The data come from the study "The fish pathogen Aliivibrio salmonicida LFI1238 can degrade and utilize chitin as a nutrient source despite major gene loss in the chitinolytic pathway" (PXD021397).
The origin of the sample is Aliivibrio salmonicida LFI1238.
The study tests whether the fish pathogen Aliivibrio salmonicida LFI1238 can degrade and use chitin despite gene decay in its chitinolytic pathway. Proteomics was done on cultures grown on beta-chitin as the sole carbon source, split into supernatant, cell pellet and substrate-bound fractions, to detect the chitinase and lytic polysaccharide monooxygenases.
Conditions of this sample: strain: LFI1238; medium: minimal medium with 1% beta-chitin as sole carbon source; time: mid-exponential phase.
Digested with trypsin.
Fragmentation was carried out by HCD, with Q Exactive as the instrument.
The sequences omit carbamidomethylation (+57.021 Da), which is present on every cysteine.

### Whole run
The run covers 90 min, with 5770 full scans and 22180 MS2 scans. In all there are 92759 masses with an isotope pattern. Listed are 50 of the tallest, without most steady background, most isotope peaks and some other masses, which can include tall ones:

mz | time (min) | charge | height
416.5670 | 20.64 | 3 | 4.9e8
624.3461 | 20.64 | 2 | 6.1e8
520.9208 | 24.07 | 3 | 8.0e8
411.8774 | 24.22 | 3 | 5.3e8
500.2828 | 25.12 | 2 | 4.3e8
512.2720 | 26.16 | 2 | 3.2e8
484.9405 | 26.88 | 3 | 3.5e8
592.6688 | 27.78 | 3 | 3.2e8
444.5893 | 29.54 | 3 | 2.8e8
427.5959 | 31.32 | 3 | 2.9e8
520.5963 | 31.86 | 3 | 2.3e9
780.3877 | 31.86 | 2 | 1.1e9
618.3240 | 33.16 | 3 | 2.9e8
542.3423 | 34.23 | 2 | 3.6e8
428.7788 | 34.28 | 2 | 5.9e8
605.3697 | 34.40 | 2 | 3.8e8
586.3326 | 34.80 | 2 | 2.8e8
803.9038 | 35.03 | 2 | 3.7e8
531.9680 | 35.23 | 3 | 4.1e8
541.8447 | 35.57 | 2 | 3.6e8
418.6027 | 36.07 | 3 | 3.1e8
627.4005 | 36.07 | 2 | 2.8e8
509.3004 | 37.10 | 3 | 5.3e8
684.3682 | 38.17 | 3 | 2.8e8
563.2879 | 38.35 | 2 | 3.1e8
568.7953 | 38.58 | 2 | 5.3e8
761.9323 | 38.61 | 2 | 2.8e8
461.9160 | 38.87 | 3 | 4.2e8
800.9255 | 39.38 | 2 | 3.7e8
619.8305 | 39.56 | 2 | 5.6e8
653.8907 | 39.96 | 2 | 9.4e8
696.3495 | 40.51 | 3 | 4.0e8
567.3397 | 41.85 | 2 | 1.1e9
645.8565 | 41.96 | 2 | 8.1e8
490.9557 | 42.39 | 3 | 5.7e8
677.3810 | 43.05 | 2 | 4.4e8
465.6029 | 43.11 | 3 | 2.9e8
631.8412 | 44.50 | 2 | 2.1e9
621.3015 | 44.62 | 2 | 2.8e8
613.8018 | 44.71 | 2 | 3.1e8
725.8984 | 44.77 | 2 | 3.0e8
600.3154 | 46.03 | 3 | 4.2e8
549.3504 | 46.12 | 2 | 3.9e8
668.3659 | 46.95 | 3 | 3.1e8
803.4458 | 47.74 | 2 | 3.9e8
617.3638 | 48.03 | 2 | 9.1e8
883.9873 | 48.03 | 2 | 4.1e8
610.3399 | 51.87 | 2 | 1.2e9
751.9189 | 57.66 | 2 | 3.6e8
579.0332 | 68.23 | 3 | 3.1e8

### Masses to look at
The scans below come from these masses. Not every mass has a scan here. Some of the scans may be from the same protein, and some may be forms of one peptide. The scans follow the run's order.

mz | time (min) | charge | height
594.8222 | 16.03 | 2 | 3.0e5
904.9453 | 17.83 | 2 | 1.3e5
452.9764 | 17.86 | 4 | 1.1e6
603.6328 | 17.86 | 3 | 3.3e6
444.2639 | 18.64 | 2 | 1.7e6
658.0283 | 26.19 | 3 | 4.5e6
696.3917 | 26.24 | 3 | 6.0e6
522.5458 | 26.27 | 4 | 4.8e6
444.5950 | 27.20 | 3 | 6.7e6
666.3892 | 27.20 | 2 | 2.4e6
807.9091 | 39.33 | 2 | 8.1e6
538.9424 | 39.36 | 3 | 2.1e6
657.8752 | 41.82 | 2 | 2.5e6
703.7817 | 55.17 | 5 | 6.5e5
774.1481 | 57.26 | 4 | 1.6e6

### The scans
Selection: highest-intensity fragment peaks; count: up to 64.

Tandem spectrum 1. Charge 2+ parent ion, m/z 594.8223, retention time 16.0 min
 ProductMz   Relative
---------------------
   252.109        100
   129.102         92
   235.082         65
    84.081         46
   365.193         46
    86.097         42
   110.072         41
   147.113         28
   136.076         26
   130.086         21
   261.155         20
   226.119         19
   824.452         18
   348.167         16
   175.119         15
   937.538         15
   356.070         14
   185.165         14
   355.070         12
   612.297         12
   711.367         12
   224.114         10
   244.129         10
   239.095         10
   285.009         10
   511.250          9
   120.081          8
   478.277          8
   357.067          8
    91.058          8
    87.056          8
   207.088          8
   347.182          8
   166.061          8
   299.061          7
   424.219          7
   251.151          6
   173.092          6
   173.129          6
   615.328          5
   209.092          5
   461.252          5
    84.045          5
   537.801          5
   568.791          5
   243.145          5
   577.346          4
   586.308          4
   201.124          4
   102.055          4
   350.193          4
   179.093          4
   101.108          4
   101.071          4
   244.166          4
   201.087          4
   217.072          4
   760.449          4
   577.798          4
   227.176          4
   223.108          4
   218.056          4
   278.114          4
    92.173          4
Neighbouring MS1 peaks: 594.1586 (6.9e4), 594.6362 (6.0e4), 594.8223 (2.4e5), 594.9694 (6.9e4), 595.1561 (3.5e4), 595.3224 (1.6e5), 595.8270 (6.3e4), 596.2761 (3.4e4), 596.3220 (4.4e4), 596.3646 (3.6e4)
Fragment assignments:
84.081 imm K-NH3
86.097 imm L/I
87.056 a1
101.108 imm K
110.072 imm H
129.102 y1-H2O
130.086 y1-NH3
136.076 imm Y
147.113 y1
173.129 int(VT-CO)
201.124 int(VT)
224.114 a2
227.176 int(LI)
235.082 b2-NH3
243.145 y2-H2O
244.129 y2-NH3
251.151 int(HL)
252.109 b2
261.155 y2
278.114 int(YN)
347.182 b3-H2O
348.167 b3-NH3
365.193 b3
424.219 y3
461.252 b4-NH3
478.277 b4
511.250 y4
537.801 y9++
577.346 b5
586.308 precursor-NH3++
612.297 y5
711.367 y6
824.452 y7
937.538 y8
Call: NHLIVTSYNK
Posterior probability: 99%

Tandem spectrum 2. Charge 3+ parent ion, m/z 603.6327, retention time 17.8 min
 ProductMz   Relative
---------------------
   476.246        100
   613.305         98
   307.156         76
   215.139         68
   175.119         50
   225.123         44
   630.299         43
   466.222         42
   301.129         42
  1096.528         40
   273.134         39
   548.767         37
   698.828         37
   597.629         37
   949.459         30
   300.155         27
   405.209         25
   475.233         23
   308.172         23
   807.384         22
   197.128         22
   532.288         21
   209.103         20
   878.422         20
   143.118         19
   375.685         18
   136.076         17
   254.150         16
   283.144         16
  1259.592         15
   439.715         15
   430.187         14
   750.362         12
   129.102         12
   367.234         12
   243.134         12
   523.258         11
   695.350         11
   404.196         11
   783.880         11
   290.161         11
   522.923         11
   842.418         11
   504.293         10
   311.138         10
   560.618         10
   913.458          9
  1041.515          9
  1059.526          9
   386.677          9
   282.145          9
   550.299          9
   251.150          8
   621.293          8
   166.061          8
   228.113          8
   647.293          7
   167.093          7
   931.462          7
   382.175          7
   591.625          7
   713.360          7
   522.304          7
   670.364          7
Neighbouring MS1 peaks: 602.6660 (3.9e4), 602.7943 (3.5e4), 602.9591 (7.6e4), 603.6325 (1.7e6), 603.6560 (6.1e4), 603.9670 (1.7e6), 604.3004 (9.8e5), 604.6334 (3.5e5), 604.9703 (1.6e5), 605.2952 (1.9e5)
Fragment assignments:
136.076 imm Y
175.119 y1
209.103 int(HA)
215.139 a2
225.123 b2-H2O
243.134 b2
251.150 int(IH)
273.134 int(HY-CO)
282.145 b3-H2O
283.144 int(YF-CO)
300.155 b3
301.129 int(HY)
307.156 y5++
308.172 int(GIH)
311.138 int(YF)
375.685 y6++
382.175 int(YFA)
404.196 y7++
405.209 y3
439.715 y8++
475.233 y9++
476.246 y4
522.304 a5
522.923 y14+++
523.258 y14+++ M+1
532.288 b5-H2O
548.767 y10++
550.299 b5
560.618 y15+++
597.629 precursor-H2O+++
613.305 y5
621.293 y11-H2O++
630.299 y11++
695.350 b6-H2O
698.828 y12++
713.360 b6
750.362 y6
783.880 y14++
807.384 y7
842.418 b7-H2O
878.422 y8
913.458 b8-H2O
931.462 b8
949.459 y9
1041.515 b10-H2O
1059.526 b10
1096.528 y10
1259.592 y11
Call: ELGIHYFAAGHHATER
Posterior probability: 99%

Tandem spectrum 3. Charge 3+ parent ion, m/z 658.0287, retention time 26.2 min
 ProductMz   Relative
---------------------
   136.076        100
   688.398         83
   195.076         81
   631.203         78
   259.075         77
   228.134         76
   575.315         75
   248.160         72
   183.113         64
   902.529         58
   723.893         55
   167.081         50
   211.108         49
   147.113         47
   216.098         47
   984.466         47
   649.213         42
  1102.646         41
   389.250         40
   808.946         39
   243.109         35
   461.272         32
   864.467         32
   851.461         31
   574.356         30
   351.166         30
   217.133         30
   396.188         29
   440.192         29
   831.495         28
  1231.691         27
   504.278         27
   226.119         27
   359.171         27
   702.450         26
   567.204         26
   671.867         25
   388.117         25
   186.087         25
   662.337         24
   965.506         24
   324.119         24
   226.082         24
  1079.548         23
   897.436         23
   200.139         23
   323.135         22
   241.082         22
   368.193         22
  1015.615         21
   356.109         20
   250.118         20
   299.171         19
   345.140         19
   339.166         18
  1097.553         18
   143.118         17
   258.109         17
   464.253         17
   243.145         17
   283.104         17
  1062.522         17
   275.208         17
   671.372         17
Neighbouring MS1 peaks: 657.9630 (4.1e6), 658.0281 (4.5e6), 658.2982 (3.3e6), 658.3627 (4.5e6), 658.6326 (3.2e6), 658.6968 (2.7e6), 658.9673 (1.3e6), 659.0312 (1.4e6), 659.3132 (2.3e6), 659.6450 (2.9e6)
Fragment assignments:
147.113 y1
200.139 a2
211.108 b2-NH3
228.134 b2
248.160 y2
299.171 int(QGL)
339.166 b3-NH3
345.140 int(SQE)
396.188 b4-NH3
461.272 y4
574.356 y5
671.372 y12-H2O++
671.867 y12-NH3++
702.450 y6
723.893 y13++
808.946 y15++
831.495 y7
864.467 y16-NH3++
902.529 y8
1015.615 y9
1102.646 y10
1231.691 y11
Call: LNQGLSQESLAEKINVTK
Posterior probability: 99%
Another precursor seems to contribute: QM[Oxidation]EEDPFNNYLADNKK/3 at m/z 657.96, with y2 275.208, y3 389.250, y4 504.278, y5 575.315, b5 649.213, y6 688.398, y7 851.461, y8 965.506, y9 1079.548

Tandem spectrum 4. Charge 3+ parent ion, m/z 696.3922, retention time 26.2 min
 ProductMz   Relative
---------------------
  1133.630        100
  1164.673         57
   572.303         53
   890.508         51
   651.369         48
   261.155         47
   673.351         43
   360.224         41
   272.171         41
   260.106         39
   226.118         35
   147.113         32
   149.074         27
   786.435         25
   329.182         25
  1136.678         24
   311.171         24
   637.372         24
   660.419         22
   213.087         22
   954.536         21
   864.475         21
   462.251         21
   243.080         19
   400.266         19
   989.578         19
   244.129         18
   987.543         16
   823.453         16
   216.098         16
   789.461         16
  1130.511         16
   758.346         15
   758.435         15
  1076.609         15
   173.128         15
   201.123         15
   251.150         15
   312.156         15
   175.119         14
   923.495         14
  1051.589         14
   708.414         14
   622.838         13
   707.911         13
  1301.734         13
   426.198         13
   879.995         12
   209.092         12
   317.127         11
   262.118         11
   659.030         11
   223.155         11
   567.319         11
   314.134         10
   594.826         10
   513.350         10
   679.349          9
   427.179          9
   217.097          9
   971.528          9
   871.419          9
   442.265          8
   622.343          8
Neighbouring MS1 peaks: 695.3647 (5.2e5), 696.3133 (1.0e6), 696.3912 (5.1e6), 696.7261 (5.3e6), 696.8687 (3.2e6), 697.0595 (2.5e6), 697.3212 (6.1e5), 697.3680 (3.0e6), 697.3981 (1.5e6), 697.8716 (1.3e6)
Fragment assignments:
147.113 y1
173.128 a2
201.123 b2
213.087 int(PD)
216.098 int(SQ)
223.155 int(LH-CO)
244.129 y2-NH3
251.150 int(LH)
261.155 y2
311.171 b3-H2O
312.156 b3-NH3
314.134 int(TPD)
329.182 b3
360.224 y3
426.198 int(PDVN)
442.265 b4
462.251 y8++
567.319 y10++
572.303 y5
622.838 y11-H2O++
651.369 b11++
673.351 y6
707.911 b12++
708.414 b12++ M+1
758.435 b13++
786.435 y7
823.453 y14++
864.475 b15++
879.995 y15++
923.495 y8
954.536 b8
987.543 y17++
1051.589 b9
1133.630 y10
1136.678 a10
1164.673 b10
1301.734 b11
Call: ISQILNREPLHITPDVNK
Posterior probability: 99%
Another precursor seems to contribute: MQGSVTEFLKPR/2 at m/z 696.87, with y1 175.119, b2 260.106, y2 272.171, b3 317.127, y3 400.266, y4 513.350, y5 660.419, y6 789.461, y7 890.508, y8 989.578, y9 1076.609

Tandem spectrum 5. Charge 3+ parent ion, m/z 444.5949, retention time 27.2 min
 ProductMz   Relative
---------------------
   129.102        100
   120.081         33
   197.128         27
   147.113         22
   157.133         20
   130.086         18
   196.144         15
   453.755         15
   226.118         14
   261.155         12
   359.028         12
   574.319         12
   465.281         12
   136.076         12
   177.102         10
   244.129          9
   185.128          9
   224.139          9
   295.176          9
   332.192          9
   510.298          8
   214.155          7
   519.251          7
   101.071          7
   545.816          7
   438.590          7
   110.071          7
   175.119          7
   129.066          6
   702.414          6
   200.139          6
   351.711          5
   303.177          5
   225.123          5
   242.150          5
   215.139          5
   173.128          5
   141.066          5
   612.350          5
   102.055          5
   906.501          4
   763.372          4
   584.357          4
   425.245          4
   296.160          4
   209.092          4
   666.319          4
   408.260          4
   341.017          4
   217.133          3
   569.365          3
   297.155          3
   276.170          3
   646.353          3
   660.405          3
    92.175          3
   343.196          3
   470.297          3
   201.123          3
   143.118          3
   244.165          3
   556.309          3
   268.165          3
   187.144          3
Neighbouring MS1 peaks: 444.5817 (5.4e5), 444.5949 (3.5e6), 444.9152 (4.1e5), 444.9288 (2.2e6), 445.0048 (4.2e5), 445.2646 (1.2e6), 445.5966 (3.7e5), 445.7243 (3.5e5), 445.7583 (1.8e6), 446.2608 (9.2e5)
Fragment assignments:
101.071 a1
102.055 imm E
120.081 imm F
129.102 y1-H2O
130.086 y1-NH3
147.113 y1
157.133 int(LA-CO)
185.128 int(LA)
214.155 a2
224.139 b2-H2O
225.123 b2-NH3
242.150 b2
244.129 y2-NH3
261.155 y2
276.170 int(FK)
295.176 b3-H2O
296.160 b3-NH3
332.192 y3
343.196 y6-NH3++
351.711 y6++
408.260 b4-H2O
425.245 y7++
438.590 precursor-H2O+++
453.755 y8++
465.281 b5-H2O
510.298 y9++
545.816 y10++
556.309 y5-H2O
574.319 y5
612.350 b6-H2O
702.414 y6
906.501 y8
Call: QLALGFKELANK
Posterior probability: 99%

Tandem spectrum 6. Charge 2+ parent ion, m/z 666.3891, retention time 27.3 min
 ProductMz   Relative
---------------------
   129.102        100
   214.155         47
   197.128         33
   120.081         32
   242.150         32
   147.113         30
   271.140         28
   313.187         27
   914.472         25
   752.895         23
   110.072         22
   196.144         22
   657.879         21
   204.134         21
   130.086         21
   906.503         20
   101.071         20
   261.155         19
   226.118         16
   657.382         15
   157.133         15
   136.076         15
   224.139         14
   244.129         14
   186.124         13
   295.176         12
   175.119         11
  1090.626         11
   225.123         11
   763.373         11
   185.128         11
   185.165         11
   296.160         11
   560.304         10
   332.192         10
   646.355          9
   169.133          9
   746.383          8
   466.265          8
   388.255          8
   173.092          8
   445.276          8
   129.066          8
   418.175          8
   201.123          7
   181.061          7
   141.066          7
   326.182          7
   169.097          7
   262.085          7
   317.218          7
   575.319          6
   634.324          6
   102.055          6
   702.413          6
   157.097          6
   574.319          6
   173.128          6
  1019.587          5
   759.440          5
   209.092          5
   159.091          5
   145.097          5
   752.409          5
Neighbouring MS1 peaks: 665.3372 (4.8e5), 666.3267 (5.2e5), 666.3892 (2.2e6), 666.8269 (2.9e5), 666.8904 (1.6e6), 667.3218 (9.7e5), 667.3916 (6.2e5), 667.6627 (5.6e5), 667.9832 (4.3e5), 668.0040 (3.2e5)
Same neutral mass as scan 5, at another charge and at about the same time. The peaks in common include scan 5's b2, y1, y2, y3, y5, y6 and y8.
Fragment assignments:
101.071 a1
102.055 imm E
120.081 imm F
129.102 y1-H2O
130.086 y1-NH3
147.113 y1
157.133 int(LA-CO)
185.128 int(LA)
214.155 a2
224.139 b2-H2O
225.123 b2-NH3
242.150 b2
244.129 y2-NH3
261.155 y2
295.176 b3-H2O
296.160 b3-NH3
313.187 b3
332.192 y3
445.276 y4
466.265 b5-NH3
574.319 y5
657.382 precursor-H2O++
657.879 precursor-NH3++
702.413 y6
906.503 y8
1019.587 y9
1090.626 y10
Call: QLALGFKELANK
Posterior probability: 99%
Another precursor seems to contribute: VGNM[Oxidation]PAWGDALGK/2 at m/z 666.32, with b2 157.097, y2 204.134, b3 271.140, y3 317.218, y4 388.255, b4 418.175, y6 560.304, y7 746.383, y9 914.472

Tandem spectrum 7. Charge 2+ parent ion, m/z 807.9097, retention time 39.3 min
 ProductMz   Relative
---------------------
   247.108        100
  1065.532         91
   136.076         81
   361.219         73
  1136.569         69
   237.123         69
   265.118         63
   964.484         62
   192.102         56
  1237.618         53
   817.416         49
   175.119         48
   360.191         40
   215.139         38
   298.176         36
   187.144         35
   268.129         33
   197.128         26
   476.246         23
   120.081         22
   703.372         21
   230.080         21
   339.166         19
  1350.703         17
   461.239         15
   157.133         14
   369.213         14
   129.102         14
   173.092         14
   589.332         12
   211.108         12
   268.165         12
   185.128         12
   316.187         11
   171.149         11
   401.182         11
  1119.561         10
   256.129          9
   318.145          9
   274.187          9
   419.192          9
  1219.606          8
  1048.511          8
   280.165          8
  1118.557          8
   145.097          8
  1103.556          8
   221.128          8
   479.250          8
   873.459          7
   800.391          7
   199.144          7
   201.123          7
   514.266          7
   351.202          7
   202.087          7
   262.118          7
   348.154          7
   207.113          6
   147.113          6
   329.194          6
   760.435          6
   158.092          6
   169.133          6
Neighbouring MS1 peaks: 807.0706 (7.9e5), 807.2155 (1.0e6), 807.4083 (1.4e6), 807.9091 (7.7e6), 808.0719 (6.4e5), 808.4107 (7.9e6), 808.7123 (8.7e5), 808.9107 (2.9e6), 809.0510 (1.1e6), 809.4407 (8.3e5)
Fragment assignments:
120.081 imm F
136.076 imm Y
145.097 int(TA-CO)
158.092 y1-NH3
173.092 int(TA)
175.119 y1
187.144 int(TL-CO)
197.128 int(TL-H2O)
215.139 int(TL)
237.123 a2
247.108 b2-H2O
262.118 int(FN)
265.118 b2
274.187 y2
298.176 int(TLT-H2O)
316.187 int(TLT)
360.191 b3-H2O
361.219 y3
461.239 b4-H2O
476.246 y4
479.250 b4
589.332 y5
703.372 y6
800.391 y7-NH3
817.416 y7
964.484 y8
1048.511 y9-NH3
1065.532 y9
1118.557 y10-H2O
1119.561 y10-H2O M+1
1136.569 y10
1219.606 y11-H2O
1237.618 y11
1350.703 y12
Call: YTLTATFNNLDSVR
Posterior probability: 99%

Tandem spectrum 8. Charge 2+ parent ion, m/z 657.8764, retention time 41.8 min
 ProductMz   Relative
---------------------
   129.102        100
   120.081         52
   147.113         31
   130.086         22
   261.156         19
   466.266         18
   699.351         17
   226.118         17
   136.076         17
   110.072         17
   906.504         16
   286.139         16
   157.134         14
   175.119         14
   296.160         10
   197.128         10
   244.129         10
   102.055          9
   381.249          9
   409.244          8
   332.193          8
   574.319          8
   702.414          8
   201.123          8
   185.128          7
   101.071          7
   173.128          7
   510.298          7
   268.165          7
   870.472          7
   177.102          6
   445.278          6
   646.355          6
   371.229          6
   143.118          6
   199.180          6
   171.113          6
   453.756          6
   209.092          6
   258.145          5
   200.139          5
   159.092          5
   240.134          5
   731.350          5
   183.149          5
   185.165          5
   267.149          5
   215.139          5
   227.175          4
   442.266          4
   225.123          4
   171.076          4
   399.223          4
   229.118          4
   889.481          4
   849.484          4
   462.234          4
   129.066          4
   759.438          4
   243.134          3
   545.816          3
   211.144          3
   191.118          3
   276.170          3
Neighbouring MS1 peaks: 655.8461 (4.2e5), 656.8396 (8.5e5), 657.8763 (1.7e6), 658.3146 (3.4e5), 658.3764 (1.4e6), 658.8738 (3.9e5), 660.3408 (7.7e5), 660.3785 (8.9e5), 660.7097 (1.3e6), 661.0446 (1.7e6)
Against scan 5, this peptide measures about 17.02 Da lighter. Recurring here: scan 5's y2, y3, y5, y6, y8, y8++, y9++ and y10++. Moved by the same mass: scan 5's b2 to 225.123.
Fragment assignments:
101.071 imm Q
102.055 imm E
120.081 imm F
129.102 y1-H2O
130.086 y1-NH3
143.118 int(LG-CO)
147.113 y1
157.134 int(LA-CO)
171.113 int(LG)
185.128 int(LA)
197.128 a2
215.139 int(EL-CO)
225.123 b2
240.134 int(KE-H2O)
243.134 int(EL)
244.129 y2-NH3
258.145 int(KE)
261.156 y2
268.165 a3
276.170 int(FK)
296.160 b3
332.193 y3
371.229 int(KEL)
381.249 a4
409.244 b4
442.266 int(KELA)
445.278 y4
453.756 y8++
462.234 int(GFKE)
466.266 b5
510.298 y9++
545.816 y10++
574.319 y5
702.414 y6
849.484 y7
870.472 b8
889.481 y8-NH3
906.504 y8
Call: [Gln->pyro-Glu]-QLALGFKELANK
Posterior probability: 99%

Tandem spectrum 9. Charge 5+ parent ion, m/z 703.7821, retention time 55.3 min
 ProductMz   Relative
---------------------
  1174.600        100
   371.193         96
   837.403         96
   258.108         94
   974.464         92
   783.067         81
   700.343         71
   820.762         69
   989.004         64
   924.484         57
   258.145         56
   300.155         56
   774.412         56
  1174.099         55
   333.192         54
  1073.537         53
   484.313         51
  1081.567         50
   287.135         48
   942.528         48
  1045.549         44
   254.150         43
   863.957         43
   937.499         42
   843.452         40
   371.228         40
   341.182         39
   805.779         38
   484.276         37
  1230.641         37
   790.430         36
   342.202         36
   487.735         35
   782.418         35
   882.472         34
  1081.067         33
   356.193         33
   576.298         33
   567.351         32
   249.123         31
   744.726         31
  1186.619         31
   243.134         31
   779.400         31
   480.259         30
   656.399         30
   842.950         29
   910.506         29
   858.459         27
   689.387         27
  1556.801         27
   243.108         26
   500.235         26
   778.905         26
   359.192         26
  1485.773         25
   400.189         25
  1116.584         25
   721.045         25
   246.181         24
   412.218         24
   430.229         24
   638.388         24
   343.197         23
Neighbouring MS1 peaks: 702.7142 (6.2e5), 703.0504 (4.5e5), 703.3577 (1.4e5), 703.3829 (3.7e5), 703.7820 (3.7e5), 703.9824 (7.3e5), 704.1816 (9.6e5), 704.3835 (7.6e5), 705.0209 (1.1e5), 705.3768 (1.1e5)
Fragment assignments:
243.134 int(IE)
258.108 int(DAA)
258.145 int(TGV)
287.135 int(ASQ)
300.155 int(IDA)
333.192 y2
342.202 int(LID)
359.192 int(TGVT)
371.193 int(IDAA)
371.228 int(ITGV)
480.259 y3
484.313 b5
487.735 y7++
567.351 b6-H2O
638.388 b7-H2O
656.399 b7
700.343 y5
721.045 y18+++
744.726 y19+++
778.905 y13++
779.400 y13++ M+1
783.067 y20+++
820.762 y21+++
837.403 y6
842.950 y14++
843.452 y14++ M+1
858.459 y22+++
924.484 y15++
942.528 b10
974.464 y7
989.004 y16++
1045.549 y17++
1073.537 y8
1081.067 y18++
1081.567 y18++ M+1
1116.584 y19++
1174.099 y20++
1174.600 y20++ M+1
1186.619 y9
1230.641 y21++
1485.773 y12
1556.801 y13
Call: IITGVTASQALIDAAIEYKADALLVHHGYFWK
Posterior probability: 99%

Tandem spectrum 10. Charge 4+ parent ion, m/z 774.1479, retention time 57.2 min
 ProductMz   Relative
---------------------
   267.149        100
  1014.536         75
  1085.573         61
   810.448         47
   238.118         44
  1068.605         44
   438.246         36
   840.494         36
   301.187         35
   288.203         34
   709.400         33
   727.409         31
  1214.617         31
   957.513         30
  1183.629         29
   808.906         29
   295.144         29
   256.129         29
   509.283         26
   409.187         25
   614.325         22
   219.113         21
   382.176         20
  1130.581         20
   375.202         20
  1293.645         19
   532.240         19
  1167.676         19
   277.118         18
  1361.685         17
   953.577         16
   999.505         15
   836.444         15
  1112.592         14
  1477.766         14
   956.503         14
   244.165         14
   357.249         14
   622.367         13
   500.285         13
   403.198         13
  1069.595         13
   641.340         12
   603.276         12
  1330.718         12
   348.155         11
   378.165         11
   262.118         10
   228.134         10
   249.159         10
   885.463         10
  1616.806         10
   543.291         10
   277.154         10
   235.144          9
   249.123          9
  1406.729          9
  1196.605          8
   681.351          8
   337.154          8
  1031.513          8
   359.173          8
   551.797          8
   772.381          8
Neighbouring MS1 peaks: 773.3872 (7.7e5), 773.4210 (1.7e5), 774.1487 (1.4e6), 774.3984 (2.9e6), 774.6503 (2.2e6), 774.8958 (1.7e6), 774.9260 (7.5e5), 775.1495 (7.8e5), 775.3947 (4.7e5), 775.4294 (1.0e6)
Fragment assignments:
228.134 int(NL)
238.118 int(APS-H2O)
244.165 y2
249.123 int(FT)
249.159 int(YL-CO)
256.129 int(APS)
262.118 int(FN)
267.149 a2
277.118 int(FE)
277.154 int(YL)
295.144 b2
301.187 y3
348.155 int(AFE)
359.173 int(NLM)
375.202 int(FNL)
403.198 int(PSAF)
409.187 b3
438.246 y4
509.283 y5
532.240 int(PSAFE)
543.291 y11++
603.276 int(PSAFEA)
622.367 y6
681.351 y13++
709.400 y7
808.906 y16++
810.448 y8
957.513 y9
1014.536 y10
1031.513 b9
1085.573 y11
1130.581 b10
1196.605 y12-H2O
1214.617 y12
1293.645 b11
1361.685 y13
1406.729 b12
1477.766 b13
1616.806 y16
Call: FFNLMLAHGVYLAPSAFEAGFTSLAHGPK
Posterior probability: 99%
Another precursor seems to contribute: FAYVDILLNPDIR/2 at m/z 774.93, with b2 219.113, y2 288.203, b3 382.176, y4 500.285, y5 614.325, y6 727.409, y7 840.494, y8 953.577, y9 1068.605, y10 1167.676

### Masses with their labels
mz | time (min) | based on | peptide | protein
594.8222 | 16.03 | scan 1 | NHLIVTSYNK | Peptidase, S24-like (B6ET56)
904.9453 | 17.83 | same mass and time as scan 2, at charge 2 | ELGIHYFAAGHHATER | GTP cyclohydrolase 1 type 2 homolog (B6EHM5)
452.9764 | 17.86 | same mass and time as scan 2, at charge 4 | ELGIHYFAAGHHATER | GTP cyclohydrolase 1 type 2 homolog (B6EHM5)
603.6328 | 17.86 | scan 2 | ELGIHYFAAGHHATER | GTP cyclohydrolase 1 type 2 homolog (B6EHM5)
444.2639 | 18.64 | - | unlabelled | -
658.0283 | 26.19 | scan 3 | LNQGLSQESLAEKINVTK | Peptidase, S24-like (B6ET56)
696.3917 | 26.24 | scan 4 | ISQILNREPLHITPDVNK | GTP cyclohydrolase 1 type 2 homolog (B6EHM5)
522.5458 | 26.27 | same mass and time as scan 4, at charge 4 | ISQILNREPLHITPDVNK | GTP cyclohydrolase 1 type 2 homolog (B6EHM5)
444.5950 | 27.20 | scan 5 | QLALGFKELANK | hemL
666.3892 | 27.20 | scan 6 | QLALGFKELANK | hemL
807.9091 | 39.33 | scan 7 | YTLTATFNNLDSVR | hemL
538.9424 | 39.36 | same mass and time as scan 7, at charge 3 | YTLTATFNNLDSVR | hemL
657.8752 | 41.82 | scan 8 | [Gln->pyro-Glu]-QLALGFKELANK | hemL
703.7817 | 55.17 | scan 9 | IITGVTASQALIDAAIEYKADALLVHHGYFWK | GTP cyclohydrolase 1 type 2 homolog (B6EHM5)
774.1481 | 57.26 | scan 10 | FFNLMLAHGVYLAPSAFEAGFTSLAHGPK | hemL

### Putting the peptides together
- Scans 1 and 3: 2 peptides of Peptidase, S24-like (VSAL_p320_13, B6ET56). These scans cover residues 13-30 and 167-176 of its 205 residues.
- Scans 2, 4 and 9: 3 peptides of GTP cyclohydrolase 1 type 2 homolog (VSAL_I0840, B6EHM5). These scans cover residues 38-69, 150-167 and 209-224 of its 251 residues.
- Scans 5, 6, 7, 8 and 10: 3 peptides of Glutamate-1-semialdehyde 2,1-aminomutase (hemL, B6EL04). These scans cover residues 175-188, 330-341 and 382-410 of its 431 residues.